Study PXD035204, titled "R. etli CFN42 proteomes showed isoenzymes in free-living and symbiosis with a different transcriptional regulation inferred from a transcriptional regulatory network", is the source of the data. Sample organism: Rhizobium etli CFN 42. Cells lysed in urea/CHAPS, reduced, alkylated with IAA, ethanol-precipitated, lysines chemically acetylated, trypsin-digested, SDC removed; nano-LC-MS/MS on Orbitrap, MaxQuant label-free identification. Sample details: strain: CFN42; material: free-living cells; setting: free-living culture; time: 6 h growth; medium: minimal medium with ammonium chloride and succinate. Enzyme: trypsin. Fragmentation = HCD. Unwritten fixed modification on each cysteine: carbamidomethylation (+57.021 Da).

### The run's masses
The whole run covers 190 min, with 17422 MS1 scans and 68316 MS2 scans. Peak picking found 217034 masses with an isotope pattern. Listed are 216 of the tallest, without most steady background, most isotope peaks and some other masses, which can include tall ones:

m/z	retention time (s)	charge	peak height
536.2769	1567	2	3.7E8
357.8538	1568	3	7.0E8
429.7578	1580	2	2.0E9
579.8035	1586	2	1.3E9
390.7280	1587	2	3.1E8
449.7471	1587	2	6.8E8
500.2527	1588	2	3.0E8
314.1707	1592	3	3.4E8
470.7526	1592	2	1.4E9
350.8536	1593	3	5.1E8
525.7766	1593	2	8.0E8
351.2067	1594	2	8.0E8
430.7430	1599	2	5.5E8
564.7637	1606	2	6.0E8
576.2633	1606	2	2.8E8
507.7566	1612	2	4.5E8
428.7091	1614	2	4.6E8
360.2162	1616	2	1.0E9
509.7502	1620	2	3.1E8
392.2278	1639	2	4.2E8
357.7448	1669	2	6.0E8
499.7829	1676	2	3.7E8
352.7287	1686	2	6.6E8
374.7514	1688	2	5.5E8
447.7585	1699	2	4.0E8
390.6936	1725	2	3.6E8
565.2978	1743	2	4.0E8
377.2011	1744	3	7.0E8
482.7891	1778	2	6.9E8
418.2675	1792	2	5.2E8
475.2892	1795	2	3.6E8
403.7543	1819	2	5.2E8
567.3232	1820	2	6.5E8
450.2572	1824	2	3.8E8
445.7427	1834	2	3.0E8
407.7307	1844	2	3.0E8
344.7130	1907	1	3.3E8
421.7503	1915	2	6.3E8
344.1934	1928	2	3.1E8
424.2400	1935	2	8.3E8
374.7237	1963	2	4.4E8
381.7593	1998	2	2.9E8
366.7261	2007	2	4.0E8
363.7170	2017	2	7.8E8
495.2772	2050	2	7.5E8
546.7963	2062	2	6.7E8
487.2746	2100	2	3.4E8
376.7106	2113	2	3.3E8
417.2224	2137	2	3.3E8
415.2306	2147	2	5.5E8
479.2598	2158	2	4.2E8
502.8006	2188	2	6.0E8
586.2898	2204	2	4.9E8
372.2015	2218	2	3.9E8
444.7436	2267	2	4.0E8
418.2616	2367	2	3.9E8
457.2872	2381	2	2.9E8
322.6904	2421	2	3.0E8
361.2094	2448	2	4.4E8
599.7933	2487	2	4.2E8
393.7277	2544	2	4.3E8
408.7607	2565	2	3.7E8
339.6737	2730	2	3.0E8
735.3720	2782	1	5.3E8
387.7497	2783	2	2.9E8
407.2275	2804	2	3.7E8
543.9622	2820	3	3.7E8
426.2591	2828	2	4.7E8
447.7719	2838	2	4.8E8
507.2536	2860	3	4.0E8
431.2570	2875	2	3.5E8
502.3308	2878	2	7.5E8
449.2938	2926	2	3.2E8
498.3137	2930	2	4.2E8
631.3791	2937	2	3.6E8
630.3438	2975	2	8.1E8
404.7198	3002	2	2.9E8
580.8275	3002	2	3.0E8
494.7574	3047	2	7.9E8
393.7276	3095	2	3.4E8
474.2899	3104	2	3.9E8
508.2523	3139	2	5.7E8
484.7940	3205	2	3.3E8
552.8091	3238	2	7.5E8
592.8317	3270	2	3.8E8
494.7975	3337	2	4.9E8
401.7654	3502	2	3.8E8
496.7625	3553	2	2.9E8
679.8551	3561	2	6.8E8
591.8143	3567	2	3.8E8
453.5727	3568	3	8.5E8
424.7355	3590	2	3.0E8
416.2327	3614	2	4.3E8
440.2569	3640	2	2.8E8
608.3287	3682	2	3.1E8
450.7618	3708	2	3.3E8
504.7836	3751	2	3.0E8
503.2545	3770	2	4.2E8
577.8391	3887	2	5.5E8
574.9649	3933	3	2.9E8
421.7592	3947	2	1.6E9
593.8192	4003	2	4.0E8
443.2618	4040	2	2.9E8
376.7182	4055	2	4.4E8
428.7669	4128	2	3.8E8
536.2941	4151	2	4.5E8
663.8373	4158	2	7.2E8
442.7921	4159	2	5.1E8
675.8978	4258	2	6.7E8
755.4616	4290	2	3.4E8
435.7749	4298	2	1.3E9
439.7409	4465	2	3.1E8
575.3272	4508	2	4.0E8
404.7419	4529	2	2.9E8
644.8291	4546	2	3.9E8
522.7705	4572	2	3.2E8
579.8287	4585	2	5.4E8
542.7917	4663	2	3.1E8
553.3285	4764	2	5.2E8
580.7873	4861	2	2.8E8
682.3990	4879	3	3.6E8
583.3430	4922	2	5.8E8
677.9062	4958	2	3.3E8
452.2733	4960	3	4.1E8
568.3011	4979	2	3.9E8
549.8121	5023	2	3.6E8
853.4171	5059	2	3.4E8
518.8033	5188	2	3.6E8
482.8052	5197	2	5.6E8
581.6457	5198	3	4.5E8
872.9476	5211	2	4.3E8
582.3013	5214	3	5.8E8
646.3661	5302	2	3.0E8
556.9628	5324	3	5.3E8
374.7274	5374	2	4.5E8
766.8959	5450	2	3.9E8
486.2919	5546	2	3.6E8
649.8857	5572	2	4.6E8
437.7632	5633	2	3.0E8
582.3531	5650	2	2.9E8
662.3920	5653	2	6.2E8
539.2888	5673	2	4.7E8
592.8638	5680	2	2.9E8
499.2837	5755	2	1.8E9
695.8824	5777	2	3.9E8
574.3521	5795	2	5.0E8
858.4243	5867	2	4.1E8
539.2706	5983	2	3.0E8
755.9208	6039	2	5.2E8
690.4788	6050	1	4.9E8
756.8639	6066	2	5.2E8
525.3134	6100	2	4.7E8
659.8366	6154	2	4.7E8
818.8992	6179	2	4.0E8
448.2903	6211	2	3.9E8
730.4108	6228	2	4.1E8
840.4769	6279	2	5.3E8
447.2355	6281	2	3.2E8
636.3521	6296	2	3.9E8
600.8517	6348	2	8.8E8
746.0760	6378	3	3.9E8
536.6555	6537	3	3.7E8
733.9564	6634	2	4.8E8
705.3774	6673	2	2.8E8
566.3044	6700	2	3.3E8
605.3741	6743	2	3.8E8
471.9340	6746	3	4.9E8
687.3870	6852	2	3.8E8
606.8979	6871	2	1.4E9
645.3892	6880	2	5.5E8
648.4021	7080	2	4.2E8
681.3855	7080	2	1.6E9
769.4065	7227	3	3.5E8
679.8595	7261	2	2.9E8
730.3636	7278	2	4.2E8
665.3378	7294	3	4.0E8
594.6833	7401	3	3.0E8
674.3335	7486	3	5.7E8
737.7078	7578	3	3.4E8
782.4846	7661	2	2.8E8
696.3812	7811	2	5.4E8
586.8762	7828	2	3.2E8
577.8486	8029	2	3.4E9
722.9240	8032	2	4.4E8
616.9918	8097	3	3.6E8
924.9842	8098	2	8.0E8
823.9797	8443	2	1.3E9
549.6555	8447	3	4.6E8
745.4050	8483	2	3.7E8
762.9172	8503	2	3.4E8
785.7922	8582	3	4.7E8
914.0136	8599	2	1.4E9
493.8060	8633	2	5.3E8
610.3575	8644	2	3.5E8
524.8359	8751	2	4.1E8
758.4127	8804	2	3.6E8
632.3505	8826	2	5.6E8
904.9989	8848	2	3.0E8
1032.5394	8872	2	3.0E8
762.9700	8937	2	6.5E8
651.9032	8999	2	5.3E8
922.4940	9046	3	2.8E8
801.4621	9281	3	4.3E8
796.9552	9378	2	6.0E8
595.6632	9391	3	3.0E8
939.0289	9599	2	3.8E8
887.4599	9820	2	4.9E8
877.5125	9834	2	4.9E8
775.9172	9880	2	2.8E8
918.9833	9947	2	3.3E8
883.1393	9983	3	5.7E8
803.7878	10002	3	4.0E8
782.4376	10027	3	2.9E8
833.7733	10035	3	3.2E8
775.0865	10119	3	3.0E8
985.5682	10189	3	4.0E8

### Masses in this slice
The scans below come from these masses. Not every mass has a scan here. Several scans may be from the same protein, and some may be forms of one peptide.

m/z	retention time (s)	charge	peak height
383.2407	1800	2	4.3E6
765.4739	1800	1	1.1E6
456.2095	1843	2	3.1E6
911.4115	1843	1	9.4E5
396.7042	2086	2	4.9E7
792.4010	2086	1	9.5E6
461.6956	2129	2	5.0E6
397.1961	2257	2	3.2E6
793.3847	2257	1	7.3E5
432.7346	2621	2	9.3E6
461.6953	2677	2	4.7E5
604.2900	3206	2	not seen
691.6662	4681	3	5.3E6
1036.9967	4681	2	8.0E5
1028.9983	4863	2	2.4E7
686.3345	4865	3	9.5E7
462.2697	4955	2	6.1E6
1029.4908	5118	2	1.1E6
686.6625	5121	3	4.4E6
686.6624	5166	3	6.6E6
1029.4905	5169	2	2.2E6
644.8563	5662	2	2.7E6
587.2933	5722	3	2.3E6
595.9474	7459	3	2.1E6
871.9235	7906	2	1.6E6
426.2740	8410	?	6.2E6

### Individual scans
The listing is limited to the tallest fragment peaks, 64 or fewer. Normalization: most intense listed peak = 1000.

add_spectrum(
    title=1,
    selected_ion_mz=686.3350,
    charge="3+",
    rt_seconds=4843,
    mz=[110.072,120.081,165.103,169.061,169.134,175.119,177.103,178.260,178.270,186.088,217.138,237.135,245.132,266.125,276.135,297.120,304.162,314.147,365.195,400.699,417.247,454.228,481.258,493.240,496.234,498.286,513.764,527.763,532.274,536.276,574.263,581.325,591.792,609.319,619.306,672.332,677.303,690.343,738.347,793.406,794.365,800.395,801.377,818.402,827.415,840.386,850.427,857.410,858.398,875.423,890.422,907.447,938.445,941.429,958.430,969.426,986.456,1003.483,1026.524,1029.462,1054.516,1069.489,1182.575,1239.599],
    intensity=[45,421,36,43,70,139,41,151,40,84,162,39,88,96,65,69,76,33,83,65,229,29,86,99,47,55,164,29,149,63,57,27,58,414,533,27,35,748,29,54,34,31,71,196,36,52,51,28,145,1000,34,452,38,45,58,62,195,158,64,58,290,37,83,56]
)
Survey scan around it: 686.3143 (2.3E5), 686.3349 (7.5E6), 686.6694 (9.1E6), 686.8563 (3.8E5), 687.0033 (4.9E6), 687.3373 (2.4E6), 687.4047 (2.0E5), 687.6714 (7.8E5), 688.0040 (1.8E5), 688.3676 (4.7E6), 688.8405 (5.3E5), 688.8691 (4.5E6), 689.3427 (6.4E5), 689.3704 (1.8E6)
Annotated peaks:
175.119 → y1
304.162 → y2
417.247 → y3
532.274 → y4
619.306 → y5
690.343 → y6
818.402 → y7
875.423 → y8
1003.483 → y9
857.410 → y16++
245.132 → b2
481.258 → b4
609.319 → b5
793.406 → b7
850.427 → b8
907.447 → b9
454.228 → b9++
1054.516 → b10
527.763 → b10++
1182.575 → b11
591.792 → b11++
1239.599 → b12
672.332 → y6-H2O
800.395 → y7-H2O
801.377 → y7-NH3
400.699 → y7-H2O++
858.398 → y8-NH3
986.456 → y9-NH3
493.240 → y9-H2O++
890.422 → b9-NH3
217.138 → a2
581.325 → a5
1026.524 → a10
186.088 → internal QG
237.135 → internal VH
266.125 → internal HQ
276.135 → internal FQ
314.147 → internal QGQ
365.195 → internal VHQ
496.234 → internal MVHQ
574.263 → internal PSGGFQ
110.072 → immonium H
120.081 → immonium F
Hits: {"IMVHQPSGGFQGQASDIER": 0.99}

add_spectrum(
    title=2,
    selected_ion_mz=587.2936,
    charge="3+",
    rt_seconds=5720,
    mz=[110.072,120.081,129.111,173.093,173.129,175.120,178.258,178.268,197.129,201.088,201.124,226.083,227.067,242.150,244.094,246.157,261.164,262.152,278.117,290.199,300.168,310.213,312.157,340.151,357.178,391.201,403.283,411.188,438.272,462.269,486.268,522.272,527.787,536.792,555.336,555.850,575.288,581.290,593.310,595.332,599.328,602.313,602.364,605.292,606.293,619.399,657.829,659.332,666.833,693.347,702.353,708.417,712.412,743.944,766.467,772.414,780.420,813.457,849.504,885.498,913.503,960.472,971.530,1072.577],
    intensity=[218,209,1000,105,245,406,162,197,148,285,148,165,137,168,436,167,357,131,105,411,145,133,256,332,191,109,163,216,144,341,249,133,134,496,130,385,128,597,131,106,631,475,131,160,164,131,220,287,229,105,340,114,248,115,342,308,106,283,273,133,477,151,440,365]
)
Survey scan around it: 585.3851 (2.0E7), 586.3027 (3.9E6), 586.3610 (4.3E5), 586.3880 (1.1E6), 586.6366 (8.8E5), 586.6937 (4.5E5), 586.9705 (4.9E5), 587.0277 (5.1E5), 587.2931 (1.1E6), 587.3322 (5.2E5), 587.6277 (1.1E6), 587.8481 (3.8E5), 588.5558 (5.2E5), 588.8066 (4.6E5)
Annotated peaks:
175.120 → y1
262.152 → y2
462.269 → y4
599.328 → y5
300.168 → y5++
712.412 → y6
813.457 → y7
971.530 → y9
486.268 → y9++
1072.577 → y10
536.792 → y10++
602.313 → y11++
666.833 → y12++
702.353 → y13++
244.094 → b2
357.178 → b3
527.787 → y10-H2O++
593.310 → y11-H2O++
657.829 → y12-H2O++
693.347 → y13-H2O++
226.083 → b2-H2O
227.067 → b2-NH3
340.151 → b3-NH3
411.188 → b4-NH3
581.290 → precursor-H2O+++
173.093 → internal AE-CO
173.129 → internal TV-CO
201.088 → internal AE
201.124 → internal TV
110.072 → immonium H
Hits: {"QDIAEMTGTTLHTVSR": 0.99}

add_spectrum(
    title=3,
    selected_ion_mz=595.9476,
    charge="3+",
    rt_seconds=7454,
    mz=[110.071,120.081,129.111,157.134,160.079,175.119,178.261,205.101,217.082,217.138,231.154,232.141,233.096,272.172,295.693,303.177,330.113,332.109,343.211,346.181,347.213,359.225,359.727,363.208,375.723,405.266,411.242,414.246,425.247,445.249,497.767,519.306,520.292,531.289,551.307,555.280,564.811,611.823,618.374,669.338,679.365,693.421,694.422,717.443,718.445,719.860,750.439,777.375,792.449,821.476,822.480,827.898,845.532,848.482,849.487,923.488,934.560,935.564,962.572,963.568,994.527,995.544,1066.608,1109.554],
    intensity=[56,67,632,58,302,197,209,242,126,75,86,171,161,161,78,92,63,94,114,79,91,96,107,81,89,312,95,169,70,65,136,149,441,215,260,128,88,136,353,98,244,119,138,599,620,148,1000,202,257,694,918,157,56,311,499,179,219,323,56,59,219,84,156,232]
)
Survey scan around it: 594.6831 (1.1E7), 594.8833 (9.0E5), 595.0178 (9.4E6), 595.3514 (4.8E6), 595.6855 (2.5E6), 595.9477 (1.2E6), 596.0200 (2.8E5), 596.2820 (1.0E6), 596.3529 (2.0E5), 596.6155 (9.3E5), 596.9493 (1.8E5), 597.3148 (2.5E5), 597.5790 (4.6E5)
Annotated peaks:
175.119 → y1
272.172 → y2
343.211 → y3
414.246 → y4
551.307 → y5
679.365 → y6
792.449 → y7
923.488 → y8
994.527 → y9
497.767 → y9++
1109.554 → y10
555.280 → y10++
611.823 → y11++
669.338 → y12++
719.860 → y13++
777.375 → y14++
827.898 → y15++
233.096 → b2
330.113 → b3-H2O
205.101 → a2
332.109 → internal DTD
110.071 → immonium H
Hits: {"MTDTDLDAMLQHAAPR": 0.99}

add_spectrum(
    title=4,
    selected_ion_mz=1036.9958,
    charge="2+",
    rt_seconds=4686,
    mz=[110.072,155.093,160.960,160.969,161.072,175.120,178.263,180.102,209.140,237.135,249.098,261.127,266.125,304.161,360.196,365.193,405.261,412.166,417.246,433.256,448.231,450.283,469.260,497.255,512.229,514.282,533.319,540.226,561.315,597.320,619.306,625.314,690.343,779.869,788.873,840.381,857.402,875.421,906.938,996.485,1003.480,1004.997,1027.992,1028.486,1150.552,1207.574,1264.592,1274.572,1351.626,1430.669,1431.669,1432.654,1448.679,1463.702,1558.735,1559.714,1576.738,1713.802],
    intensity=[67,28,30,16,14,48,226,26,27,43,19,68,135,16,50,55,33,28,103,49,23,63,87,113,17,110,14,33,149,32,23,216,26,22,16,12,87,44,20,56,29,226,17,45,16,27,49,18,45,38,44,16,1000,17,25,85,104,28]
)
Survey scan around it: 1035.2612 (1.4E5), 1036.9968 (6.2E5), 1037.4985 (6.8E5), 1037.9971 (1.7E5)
Against scan 1, the neutral mass is about 15.99 Da heavier. Shared peaks include scan 1's y1, y2, y3, y5, y6, y8, y9 and y16++. Shifted by that mass: scan 1's b2 to 261.127, b4 to 497.255, b5 to 625.314.
Annotated peaks:
175.120 → y1
304.161 → y2
417.246 → y3
619.306 → y5
690.343 → y6
875.421 → y8
1003.480 → y9
1150.552 → y10
1207.574 → y11
1264.592 → y12
1351.626 → y13
1448.679 → y14
1576.738 → y15
788.873 → y15++
1713.802 → y16
857.402 → y16++
906.938 → y17++
261.127 → b2
360.196 → b3
497.255 → b4
625.314 → b5
1430.669 → y14-H2O
1558.735 → y15-H2O
1559.714 → y15-NH3
779.869 → y15-H2O++
433.256 → b4-CH4SO
561.315 → b5-CH4SO
469.260 → a4
597.320 → a5
1004.997 → precursor-CH4SO++
1027.992 → precursor-H2O++
1028.486 → precursor-NH3++
209.140 → internal VH-CO
237.135 → internal VH
266.125 → internal HQ
365.193 → internal VHQ
512.229 → internal M[Oxidation]VHQ
110.072 → immonium H
1431.669 → y14-H2O 13C
Hits: {"IM[Oxidation]VHQPSGGFQGQASDIER": 0.99}

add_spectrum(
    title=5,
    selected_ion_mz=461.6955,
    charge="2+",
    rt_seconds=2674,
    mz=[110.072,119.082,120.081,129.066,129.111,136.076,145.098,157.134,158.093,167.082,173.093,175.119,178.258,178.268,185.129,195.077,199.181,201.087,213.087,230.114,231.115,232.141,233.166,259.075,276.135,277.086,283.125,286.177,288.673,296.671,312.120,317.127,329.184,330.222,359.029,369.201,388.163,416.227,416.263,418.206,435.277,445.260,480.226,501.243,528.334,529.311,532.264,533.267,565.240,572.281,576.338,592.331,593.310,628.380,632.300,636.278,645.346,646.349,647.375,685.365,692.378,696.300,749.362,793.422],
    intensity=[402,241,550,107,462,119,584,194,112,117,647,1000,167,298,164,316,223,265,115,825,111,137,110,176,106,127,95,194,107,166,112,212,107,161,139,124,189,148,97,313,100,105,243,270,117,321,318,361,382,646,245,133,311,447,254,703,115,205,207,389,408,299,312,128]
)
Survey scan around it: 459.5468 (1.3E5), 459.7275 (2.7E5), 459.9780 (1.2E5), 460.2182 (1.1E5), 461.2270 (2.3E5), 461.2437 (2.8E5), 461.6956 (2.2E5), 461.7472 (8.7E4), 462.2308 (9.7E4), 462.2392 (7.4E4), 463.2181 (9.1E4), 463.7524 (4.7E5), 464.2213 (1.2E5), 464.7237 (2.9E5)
Annotated peaks:
201.087 → y2-NH3
Hits: {"LEM[Oxidation]EGEQA": 0.50, "other": 0.50}

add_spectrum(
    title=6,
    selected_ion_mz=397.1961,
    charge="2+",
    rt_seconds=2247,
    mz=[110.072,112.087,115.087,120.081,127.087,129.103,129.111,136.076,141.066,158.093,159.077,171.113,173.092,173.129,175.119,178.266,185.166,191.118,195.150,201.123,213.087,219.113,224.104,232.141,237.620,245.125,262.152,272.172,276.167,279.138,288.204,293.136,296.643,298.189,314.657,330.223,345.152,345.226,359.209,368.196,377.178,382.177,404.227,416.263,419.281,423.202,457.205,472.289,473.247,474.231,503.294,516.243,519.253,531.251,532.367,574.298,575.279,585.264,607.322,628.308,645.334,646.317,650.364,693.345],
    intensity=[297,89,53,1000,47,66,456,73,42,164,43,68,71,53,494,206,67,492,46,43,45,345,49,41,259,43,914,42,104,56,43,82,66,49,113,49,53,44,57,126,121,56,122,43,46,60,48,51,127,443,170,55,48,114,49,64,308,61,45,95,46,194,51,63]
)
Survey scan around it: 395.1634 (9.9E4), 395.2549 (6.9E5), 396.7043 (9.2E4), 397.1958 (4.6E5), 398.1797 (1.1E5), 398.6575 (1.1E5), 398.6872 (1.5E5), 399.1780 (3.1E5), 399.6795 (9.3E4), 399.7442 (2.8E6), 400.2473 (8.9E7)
Annotated peaks:
175.119 → y1
262.152 → y2
377.178 → y3
474.231 → y4
237.620 → y4++
575.279 → y5
646.317 → y6
219.113 → b2
158.093 → y1-NH3
245.125 → y2-NH3
457.205 → y4-NH3
279.138 → y5-H2O++
628.308 → y6-H2O
314.657 → y6-H2O++
191.118 → a2
173.092 → internal AT
213.087 → internal PN[Deamidated]
112.087 → immonium R-NH3
120.081 → immonium F
Hits: {"FATPN[Deamidated]SR": 0.99}

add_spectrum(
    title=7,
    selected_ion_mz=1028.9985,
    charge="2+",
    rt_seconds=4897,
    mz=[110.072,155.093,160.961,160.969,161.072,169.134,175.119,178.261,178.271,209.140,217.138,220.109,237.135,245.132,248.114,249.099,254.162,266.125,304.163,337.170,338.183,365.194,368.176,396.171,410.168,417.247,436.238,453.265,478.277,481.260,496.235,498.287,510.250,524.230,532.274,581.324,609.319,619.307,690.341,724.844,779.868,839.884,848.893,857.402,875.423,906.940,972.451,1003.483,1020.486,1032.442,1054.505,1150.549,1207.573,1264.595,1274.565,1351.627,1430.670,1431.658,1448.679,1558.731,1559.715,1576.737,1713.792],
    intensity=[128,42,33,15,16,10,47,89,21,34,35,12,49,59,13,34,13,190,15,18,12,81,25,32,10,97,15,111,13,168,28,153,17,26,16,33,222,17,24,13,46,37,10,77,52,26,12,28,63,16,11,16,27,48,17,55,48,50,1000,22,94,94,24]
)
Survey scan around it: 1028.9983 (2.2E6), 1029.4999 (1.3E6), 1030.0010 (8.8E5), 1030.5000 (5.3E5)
Same neutral mass as scan 1, in a different charge state. The peaks in common include that scan's y2, y3, y4, y5, y6, y8, y9 and y16++.
Annotated peaks:
175.119 → y1
304.163 → y2
417.247 → y3
532.274 → y4
619.307 → y5
690.341 → y6
875.423 → y8
1003.483 → y9
1150.549 → y10
1207.573 → y11
1264.595 → y12
1351.627 → y13
1448.679 → y14
724.844 → y14++
1576.737 → y15
1713.792 → y16
857.402 → y16++
906.940 → y17++
972.451 → y18++
245.132 → b2
481.260 → b4
609.319 → b5
1430.670 → y14-H2O
1431.658 → y14-NH3
1558.731 → y15-H2O
1559.715 → y15-NH3
779.868 → y15-H2O++
848.893 → y16-NH3++
217.138 → a2
453.265 → a4
581.324 → a5
1020.486 → precursor-NH3++
209.140 → internal VH-CO
237.135 → internal VH
266.125 → internal HQ
365.194 → internal VHQ
368.176 → internal MVH
496.235 → internal MVHQ
110.072 → immonium H
Hits: {"IMVHQPSGGFQGQASDIER": 0.99}

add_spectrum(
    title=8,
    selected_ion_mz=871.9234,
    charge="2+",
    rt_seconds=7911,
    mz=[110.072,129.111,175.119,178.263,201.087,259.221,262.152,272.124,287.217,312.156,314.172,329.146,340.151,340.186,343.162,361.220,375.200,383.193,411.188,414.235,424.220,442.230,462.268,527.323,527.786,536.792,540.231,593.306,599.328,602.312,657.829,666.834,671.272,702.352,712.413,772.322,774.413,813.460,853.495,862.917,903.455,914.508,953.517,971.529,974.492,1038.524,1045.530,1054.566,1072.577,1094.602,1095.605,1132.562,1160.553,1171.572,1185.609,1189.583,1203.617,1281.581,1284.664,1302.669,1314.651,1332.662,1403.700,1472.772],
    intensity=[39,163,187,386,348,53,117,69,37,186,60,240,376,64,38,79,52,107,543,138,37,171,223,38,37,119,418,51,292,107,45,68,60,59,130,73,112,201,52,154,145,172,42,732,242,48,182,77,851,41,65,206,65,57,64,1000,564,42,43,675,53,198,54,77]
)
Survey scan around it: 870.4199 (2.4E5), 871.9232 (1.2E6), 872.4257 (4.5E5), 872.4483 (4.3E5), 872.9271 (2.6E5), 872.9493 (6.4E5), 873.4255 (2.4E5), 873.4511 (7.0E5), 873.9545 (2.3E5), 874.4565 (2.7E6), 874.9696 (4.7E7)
Relative to scan 2, the neutral mass is about 17.03 Da lighter. Shared peaks include that scan's y6, y7, y9, y10, y10++, y11++, y12++ and y13++. Shifted by that mass: that scan's b3 to 340.151.
Annotated peaks:
175.119 → y1
262.152 → y2
361.220 → y3
462.268 → y4
599.328 → y5
712.413 → y6
813.460 → y7
914.508 → y8
971.529 → y9
1072.577 → y10
536.792 → y10++
1203.617 → y11
602.312 → y11++
1332.662 → y12
666.834 → y12++
1403.700 → y13
702.352 → y13++
340.151 → b3
411.188 → b4
540.231 → b5
671.272 → b6
772.322 → b7
1281.581 → b12
953.517 → y9-H2O
1054.566 → y10-H2O
527.786 → y10-H2O++
1185.609 → y11-H2O
593.306 → y11-H2O++
1314.651 → y12-H2O
657.829 → y12-H2O++
312.156 → a3
383.193 → a4
862.917 → precursor-H2O++
201.087 → internal AE
314.172 → internal IAE
110.072 → immonium H
Hits: {"[Gln->pyro-Glu]-QDIAEMTGTTLHTVSR": 0.99}

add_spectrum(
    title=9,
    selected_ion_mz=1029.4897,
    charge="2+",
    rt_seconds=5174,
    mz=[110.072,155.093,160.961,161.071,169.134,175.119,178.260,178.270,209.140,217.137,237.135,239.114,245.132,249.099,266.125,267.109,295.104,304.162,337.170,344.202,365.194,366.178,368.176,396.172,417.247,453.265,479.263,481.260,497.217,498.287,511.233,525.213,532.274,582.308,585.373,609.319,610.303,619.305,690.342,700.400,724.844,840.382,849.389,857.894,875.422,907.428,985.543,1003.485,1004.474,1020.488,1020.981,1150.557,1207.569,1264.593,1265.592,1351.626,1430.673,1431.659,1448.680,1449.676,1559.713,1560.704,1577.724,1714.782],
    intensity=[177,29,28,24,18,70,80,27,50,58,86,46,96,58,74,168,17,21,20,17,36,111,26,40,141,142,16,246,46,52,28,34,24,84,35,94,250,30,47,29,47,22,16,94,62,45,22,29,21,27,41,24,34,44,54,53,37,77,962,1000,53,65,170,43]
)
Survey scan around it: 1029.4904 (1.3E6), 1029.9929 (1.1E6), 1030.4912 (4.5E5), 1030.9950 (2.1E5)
Against scan 1, this peptide measures about 0.98 Da heavier. The peaks in common include scan 1's y1, y2, y3, y4, y5, y6, y8 and y9. Moved by the same mass, divided by the ion's charge: scan 1's b5 to 610.303, y16++ to 857.894.
Annotated peaks:
175.119 → y1
304.162 → y2
417.247 → y3
532.274 → y4
619.305 → y5
690.342 → y6
875.422 → y8
1003.485 → y9
1150.557 → y10
1207.569 → y11
1264.593 → y12
1351.626 → y13
1448.680 → y14
724.844 → y14++
1577.724 → y15
1714.782 → y16
857.894 → y16++
907.428 → y17++
245.132 → b2
344.202 → b3
481.260 → b4
610.303 → b5
1430.673 → y14-H2O
1431.659 → y14-NH3
1559.713 → y15-H2O
1560.704 → y15-NH3
849.389 → y16-NH3++
217.137 → a2
453.265 → a4
582.308 → a5
1020.488 → precursor-H2O++
1020.981 → precursor-NH3++
209.140 → internal VH-CO
237.135 → internal VH
239.114 → internal HQ[Deamidated]-CO
267.109 → internal HQ[Deamidated]
366.178 → internal VHQ[Deamidated]
368.176 → internal MVH
497.217 → internal MVHQ[Deamidated]
110.072 → immonium H
1265.592 → y12 13C
1449.676 → y14 13C
Hits: {"IMVHQ[Deamidated]PSGGFQGQASDIER": 0.99}

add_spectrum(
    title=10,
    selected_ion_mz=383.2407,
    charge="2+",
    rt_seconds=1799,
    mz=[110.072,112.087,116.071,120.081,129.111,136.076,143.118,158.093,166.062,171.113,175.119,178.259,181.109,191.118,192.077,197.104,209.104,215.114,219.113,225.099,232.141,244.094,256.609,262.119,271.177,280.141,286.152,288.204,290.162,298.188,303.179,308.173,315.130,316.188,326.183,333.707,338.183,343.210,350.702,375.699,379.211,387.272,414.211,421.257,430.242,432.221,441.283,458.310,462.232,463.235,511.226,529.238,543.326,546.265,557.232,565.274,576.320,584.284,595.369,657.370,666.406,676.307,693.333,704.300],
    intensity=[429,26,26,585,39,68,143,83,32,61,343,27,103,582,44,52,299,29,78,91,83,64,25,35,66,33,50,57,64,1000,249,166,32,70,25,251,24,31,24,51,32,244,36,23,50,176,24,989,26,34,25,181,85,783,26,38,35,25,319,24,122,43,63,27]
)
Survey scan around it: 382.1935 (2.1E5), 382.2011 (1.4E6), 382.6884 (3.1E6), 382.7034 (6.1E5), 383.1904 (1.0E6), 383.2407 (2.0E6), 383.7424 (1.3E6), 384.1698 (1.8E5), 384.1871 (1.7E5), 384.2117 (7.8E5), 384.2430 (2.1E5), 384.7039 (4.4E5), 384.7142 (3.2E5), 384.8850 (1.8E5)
Annotated peaks:
175.119 → y1
288.204 → y2
387.272 → y3
458.310 → y4
595.369 → y5
298.188 → y5++
666.406 → y6
333.707 → y6++
171.113 → b2
308.173 → b3
379.211 → b4
158.093 → y1-NH3
271.177 → y2-NH3
441.283 → y4-NH3
290.162 → b3-H2O
143.118 → a2
181.109 → internal AH-CO
209.104 → internal AH
280.141 → internal AHA
421.257 → internal HAVL
110.072 → immonium H
112.087 → immonium R-NH3
Hits: {"VAHAVLR": 0.99}

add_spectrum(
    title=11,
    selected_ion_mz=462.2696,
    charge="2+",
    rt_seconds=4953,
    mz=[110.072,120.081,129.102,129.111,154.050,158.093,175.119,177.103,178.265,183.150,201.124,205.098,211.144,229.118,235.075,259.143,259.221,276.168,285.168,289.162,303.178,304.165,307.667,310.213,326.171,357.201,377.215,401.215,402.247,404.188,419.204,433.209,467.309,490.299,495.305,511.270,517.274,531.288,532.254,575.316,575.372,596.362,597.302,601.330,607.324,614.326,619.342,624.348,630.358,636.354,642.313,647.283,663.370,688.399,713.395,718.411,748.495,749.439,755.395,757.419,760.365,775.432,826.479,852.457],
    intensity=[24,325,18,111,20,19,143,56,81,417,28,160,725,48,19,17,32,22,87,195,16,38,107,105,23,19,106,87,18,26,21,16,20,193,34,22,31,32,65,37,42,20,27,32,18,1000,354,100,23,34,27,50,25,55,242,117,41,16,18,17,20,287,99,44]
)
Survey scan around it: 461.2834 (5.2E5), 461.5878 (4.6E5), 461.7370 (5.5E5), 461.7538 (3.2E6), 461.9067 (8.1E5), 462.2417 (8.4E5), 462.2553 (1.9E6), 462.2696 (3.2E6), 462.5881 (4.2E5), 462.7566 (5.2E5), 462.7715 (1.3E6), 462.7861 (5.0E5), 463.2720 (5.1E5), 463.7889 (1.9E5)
Annotated peaks:
175.119 → y1
289.162 → y3
404.188 → y4
517.274 → y5
259.143 → y5++
614.326 → y6
307.667 → y6++
713.395 → y7
357.201 → y7++
826.479 → y8
211.144 → b2
310.213 → b3
158.093 → y1-NH3
597.302 → y6-NH3
183.150 → a2
201.124 → internal LD-CO
229.118 → internal LD
326.171 → internal PLD
Hits: {"PLVPLDGGR": 0.90}
Looks chimeric with: FGVEITTR, charge 2, m/z 461.75; its peaks: b2 205.098, y2 276.168, b3 304.165, y3 377.215, b4 433.209, y4 490.299, y5 619.342, y6 718.411, y7 775.432

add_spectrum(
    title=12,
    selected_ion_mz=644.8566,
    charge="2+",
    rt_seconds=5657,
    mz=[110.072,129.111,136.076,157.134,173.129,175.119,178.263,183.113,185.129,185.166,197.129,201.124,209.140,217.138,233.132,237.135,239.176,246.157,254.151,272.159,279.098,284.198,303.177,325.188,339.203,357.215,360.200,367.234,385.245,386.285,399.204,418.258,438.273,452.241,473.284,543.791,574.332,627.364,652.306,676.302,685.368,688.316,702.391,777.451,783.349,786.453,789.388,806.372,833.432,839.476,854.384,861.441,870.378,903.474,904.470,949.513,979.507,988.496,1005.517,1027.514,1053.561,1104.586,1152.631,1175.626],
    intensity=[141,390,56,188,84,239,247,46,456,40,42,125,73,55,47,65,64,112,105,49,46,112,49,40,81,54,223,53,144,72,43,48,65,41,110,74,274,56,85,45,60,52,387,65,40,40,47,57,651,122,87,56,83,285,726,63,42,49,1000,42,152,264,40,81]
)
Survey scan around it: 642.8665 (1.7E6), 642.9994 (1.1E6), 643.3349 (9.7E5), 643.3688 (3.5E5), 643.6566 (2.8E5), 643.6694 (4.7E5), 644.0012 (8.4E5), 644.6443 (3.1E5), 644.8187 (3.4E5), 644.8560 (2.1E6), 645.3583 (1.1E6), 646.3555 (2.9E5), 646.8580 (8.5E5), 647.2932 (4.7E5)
Annotated peaks:
175.119 → y1
303.177 → y2
360.200 → y3
473.284 → y4
574.332 → y5
702.391 → y6
833.432 → y7
904.470 → y8
1005.517 → y9
1104.586 → y10
1175.626 → y11
185.129 → b2
284.198 → b3
385.245 → b4
685.368 → y6-NH3
988.496 → y9-NH3
543.791 → y10-H2O++
367.234 → b4-H2O
438.273 → b5-H2O
157.134 → a2
173.129 → internal VT-CO
183.113 → internal VT-H2O
201.124 → internal VT
254.151 → internal AVT-H2O
272.159 → internal AVT
Hits: {"LAVTAMQTIGQR": 0.99}

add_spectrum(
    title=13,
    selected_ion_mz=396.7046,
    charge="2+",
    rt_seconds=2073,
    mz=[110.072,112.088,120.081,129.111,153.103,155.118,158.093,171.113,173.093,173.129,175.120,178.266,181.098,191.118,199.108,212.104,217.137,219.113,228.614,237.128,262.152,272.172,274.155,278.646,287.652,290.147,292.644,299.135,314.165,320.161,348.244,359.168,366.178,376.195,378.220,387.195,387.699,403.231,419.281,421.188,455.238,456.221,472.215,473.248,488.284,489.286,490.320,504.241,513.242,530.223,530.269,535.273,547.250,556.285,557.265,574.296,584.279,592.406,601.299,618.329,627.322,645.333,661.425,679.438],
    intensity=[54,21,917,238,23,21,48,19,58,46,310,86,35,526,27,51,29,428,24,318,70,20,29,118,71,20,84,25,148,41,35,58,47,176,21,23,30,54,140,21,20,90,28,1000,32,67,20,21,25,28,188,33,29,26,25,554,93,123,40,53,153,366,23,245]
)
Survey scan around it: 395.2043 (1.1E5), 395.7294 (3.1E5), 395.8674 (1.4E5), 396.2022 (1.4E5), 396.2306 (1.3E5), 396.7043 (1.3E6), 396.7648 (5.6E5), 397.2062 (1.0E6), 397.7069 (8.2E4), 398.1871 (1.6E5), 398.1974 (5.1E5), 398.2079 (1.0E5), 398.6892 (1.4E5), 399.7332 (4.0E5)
Relative to scan 6, the neutral mass is about 0.98 Da lighter. The peaks in common include that scan's b2, y1 and y2. Shifted by that mass, divided by the ion's charge: scan 6's y3 to 376.195, y4 to 473.248, y4++ to 237.128, y5 to 574.296, y6 to 645.333.
Annotated peaks:
175.120 → y1
262.152 → y2
376.195 → y3
473.248 → y4
237.128 → y4++
574.296 → y5
287.652 → y5++
645.333 → y6
219.113 → b2
320.161 → b3
158.093 → y1-NH3
359.168 → y3-NH3
455.238 → y4-H2O
456.221 → y4-NH3
228.614 → y4-NH3++
556.285 → y5-H2O
557.265 → y5-NH3
278.646 → y5-H2O++
627.322 → y6-H2O
314.165 → y6-H2O++
513.242 → b5-H2O
191.118 → a2
387.699 → precursor-H2O++
171.113 → internal TP-CO
173.093 → internal AT
181.098 → internal TP-H2O
199.108 → internal TP
212.104 → internal PN
299.135 → internal PNS
112.088 → immonium R-NH3
120.081 → immonium F
Hits: {"FATPNSR": 0.99}

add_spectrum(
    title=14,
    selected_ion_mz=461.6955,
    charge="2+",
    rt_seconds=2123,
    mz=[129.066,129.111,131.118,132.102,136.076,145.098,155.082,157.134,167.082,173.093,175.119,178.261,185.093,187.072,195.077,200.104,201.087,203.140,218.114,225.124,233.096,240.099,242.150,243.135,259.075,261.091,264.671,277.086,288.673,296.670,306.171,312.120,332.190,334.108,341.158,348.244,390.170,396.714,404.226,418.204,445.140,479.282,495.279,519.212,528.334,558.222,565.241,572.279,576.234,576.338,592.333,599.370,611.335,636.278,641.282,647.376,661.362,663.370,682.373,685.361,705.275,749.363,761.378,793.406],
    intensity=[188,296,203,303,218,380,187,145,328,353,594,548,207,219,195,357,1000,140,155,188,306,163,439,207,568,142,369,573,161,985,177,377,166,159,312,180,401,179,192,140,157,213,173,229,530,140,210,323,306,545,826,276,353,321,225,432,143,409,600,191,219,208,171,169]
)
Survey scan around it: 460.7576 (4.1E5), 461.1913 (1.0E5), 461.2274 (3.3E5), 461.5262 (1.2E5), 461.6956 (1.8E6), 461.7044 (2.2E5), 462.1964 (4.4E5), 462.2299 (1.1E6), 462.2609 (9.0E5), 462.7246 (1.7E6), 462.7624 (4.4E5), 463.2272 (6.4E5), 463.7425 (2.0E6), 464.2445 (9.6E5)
Annotated peaks:
218.114 → y2
243.135 → b2
390.170 → b3
519.212 → b4
576.234 → b5
705.275 → b6
200.104 → y2-H2O
201.087 → y2-NH3
225.124 → b2-H2O
558.222 → b5-H2O
641.282 → b6-CH4SO
Hits: {"LEM[Oxidation]EGEQA": 0.75, "other": 0.25}

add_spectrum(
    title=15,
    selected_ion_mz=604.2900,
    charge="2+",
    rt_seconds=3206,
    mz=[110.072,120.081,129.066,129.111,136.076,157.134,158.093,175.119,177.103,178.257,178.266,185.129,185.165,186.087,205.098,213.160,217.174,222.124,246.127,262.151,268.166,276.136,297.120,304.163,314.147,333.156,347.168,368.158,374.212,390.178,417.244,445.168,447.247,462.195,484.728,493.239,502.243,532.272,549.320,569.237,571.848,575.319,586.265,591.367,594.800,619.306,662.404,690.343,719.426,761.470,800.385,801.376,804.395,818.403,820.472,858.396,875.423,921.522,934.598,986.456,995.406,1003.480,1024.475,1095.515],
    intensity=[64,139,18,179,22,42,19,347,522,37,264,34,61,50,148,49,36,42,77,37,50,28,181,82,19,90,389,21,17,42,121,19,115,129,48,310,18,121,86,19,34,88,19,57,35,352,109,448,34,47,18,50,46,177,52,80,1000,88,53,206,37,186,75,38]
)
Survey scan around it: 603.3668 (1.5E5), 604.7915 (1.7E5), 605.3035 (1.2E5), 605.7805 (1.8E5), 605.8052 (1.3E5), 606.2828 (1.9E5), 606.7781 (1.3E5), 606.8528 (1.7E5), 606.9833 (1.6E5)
Relative to scan 7, the neutral mass is about 849.42 Da lighter. Shared peaks include that scan's y1, y2, y3, y4, y5, y6, y8 and y9.
Annotated peaks:
175.119 → y1
304.163 → y2
417.244 → y3
532.272 → y4
619.306 → y5
690.343 → y6
818.403 → y7
875.423 → y8
1003.480 → y9
502.243 → y9++
205.098 → b2
333.156 → b3
390.178 → b4
158.093 → y1-NH3
800.385 → y7-H2O
801.376 → y7-NH3
858.396 → y8-NH3
986.456 → y9-NH3
493.239 → y9-H2O++
177.103 → a2
186.087 → internal QG
276.136 → internal FQ
314.147 → internal QGQ
120.081 → immonium F
Hits: {"GFQGQASDIER": 0.99}

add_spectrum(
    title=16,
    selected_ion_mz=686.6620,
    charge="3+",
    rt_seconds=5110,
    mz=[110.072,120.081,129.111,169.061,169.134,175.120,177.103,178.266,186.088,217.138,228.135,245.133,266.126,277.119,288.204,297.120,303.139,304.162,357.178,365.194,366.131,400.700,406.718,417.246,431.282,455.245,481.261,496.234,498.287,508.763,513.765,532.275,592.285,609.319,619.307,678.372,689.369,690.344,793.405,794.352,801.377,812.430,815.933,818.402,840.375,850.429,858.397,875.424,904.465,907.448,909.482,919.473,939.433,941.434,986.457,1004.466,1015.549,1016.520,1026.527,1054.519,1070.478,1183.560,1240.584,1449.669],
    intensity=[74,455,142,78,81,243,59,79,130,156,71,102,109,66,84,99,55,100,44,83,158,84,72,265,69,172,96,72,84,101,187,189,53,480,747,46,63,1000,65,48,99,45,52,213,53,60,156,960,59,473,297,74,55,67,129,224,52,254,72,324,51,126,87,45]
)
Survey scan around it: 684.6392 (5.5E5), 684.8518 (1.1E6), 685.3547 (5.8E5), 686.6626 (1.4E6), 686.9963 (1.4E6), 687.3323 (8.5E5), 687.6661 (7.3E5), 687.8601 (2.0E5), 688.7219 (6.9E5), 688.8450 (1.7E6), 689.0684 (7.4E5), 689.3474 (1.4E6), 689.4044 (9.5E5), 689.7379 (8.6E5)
The same neutral mass as scan 9, at another charge. A modification may sit on another residue here, which would move the fragments between the two sites. Recurring here: scan 9's b4, y1, y2, y3, y4, y5, y6 and y8.
Annotated peaks:
175.120 → y1
304.162 → y2
417.246 → y3
532.275 → y4
619.307 → y5
690.344 → y6
818.402 → y7
875.424 → y8
1004.466 → y9
1449.669 → y14
245.133 → b2
481.261 → b4
609.319 → b5
793.405 → b7
850.429 → b8
907.448 → b9
1054.519 → b10
1183.560 → b11
592.285 → b11++
1240.584 → b12
801.377 → y7-NH3
400.700 → y7-H2O++
858.397 → y8-NH3
986.457 → y9-H2O
217.138 → a2
1026.527 → a10
186.088 → internal GQ
266.126 → internal HQ
277.119 → internal FQ[Deamidated]
365.194 → internal VHQ
496.234 → internal MVHQ
110.072 → immonium H
120.081 → immonium F
Hits: {"IMVHQPSGGFQ[Deamidated]GQASDIER": 0.99}

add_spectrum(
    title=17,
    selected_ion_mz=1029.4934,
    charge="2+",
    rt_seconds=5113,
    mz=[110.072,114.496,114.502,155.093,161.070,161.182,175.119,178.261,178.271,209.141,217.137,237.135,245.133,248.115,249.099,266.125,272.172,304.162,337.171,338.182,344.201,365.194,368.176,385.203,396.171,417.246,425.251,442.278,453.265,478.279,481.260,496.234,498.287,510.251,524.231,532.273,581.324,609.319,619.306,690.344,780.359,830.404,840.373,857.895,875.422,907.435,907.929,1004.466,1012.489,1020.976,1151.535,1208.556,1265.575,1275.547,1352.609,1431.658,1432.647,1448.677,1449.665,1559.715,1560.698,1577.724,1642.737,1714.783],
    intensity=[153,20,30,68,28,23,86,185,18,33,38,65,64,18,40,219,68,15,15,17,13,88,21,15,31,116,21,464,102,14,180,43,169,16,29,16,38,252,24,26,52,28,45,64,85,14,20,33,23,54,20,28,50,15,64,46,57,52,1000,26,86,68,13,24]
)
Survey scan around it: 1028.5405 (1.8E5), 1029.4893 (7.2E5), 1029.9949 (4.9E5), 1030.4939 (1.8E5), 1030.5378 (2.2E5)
Same precursor as scan 9. A modification may sit on another residue here, which would move the fragments between the two sites. Recurring here: scan 9's y3, y4, y5, y6, y8, y15, y16 and y16++.
Annotated peaks:
175.119 → y1
304.162 → y2
417.246 → y3
532.273 → y4
619.306 → y5
690.344 → y6
875.422 → y8
1004.466 → y9
1151.535 → y10
1208.556 → y11
1265.575 → y12
1352.609 → y13
1449.665 → y14
1577.724 → y15
1714.783 → y16
857.895 → y16++
245.133 → b2
344.201 → b3
481.260 → b4
609.319 → b5
1431.658 → y14-H2O
1432.647 → y14-NH3
1559.715 → y15-H2O
1560.698 → y15-NH3
780.359 → y15-H2O++
217.137 → a2
453.265 → a4
581.324 → a5
1020.976 → precursor-NH3++
209.141 → internal VH-CO
237.135 → internal VH
266.125 → internal HQ
365.194 → internal VHQ
368.176 → internal MVH
496.234 → internal MVHQ
110.072 → immonium H
Hits: {"IMVHQPSGGFQ[Deamidated]GQASDIER": 0.98}

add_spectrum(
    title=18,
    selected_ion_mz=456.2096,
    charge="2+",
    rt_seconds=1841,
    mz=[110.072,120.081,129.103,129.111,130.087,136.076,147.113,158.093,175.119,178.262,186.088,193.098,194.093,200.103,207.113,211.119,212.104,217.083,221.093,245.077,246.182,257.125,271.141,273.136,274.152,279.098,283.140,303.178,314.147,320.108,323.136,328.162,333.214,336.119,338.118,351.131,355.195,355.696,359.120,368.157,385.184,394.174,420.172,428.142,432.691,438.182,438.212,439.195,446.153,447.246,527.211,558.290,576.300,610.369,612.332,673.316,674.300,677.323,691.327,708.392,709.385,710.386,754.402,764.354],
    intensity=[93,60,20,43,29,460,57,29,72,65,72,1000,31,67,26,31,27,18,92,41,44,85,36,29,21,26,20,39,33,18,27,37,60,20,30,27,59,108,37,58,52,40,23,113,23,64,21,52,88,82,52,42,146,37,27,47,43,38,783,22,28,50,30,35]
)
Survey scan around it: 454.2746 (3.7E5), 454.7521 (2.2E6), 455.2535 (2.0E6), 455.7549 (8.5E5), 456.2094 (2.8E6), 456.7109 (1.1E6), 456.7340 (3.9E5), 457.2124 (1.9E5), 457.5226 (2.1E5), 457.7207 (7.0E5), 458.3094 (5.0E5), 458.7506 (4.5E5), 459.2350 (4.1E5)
Annotated peaks:
147.113 → y1
246.182 → y2
333.214 → y3
576.300 → y5
691.327 → y6
221.093 → b2
336.119 → b3
129.103 → y1-H2O
130.087 → y1-NH3
558.290 → y5-H2O
673.316 → y6-H2O
674.300 → y6-NH3
193.098 → a2
217.083 → internal DE-CO
245.077 → internal DE
279.098 → internal YD
359.120 → internal DEN
446.153 → internal DENS
136.076 → immonium Y
Hits: {"GYDENSVK": 0.95}

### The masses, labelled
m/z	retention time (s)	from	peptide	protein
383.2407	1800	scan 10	VAHAVLR	nnrR
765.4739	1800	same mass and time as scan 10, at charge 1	VAHAVLR	nnrR
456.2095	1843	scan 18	GYDENSVK	ropB1
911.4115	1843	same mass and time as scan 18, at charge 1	GYDENSVK	ropB1
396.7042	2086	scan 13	FATPNSR	clpP2
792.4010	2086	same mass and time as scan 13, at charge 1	FATPNSR	clpP2
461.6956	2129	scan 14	LEM[Oxidation]EGEQA (uncertain)	clpP2, if the peptide is right
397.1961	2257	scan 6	FATPN[Deamidated]SR	clpP2
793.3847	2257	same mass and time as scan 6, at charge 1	FATPN[Deamidated]SR	clpP2
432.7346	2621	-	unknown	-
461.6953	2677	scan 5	LEM[Oxidation]EGEQA (uncertain)	clpP2, if the peptide is right
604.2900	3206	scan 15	GFQGQASDIER	clpP2
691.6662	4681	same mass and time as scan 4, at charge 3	IM[Oxidation]VHQPSGGFQGQASDIER	clpP2
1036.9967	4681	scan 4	IM[Oxidation]VHQPSGGFQGQASDIER	clpP2
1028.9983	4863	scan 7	IMVHQPSGGFQGQASDIER	clpP2
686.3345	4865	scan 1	IMVHQPSGGFQGQASDIER	clpP2
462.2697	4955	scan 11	PLVPLDGGR	-
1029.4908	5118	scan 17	IMVHQPSGGFQ[Deamidated]GQASDIER	clpP2
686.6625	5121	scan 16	IMVHQPSGGFQ[Deamidated]GQASDIER	clpP2
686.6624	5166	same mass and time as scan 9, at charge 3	IMVHQ[Deamidated]PSGGFQGQASDIER	clpP2
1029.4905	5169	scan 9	IMVHQ[Deamidated]PSGGFQGQASDIER	clpP2
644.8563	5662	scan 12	LAVTAMQTIGQR	nnrR
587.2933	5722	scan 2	QDIAEMTGTTLHTVSR	nnrR
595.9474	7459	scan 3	MTDTDLDAMLQHAAPR	nnrR
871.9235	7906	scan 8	[Gln->pyro-Glu]-QDIAEMTGTTLHTVSR	nnrR
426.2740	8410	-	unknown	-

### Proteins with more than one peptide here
- Scans 1, 4, 6, 7, 9, 13, 15, 16 and 17: 3 peptides of ATP-dependent Clp protease proteolytic subunit 2 (clpP2, Q2K9U7). These scans cover residues 121-146 of its 209 residues. Scans 5 and 14 may belong here too.
- Scans 2, 3, 8, 10 and 12: 4 peptides of Denitrification transcriptional regulator protein, CRP family (nnrR, Q2JYC0). These scans cover residues 10-25, 115-126, 146-152 and 174-189 of its 224 residues.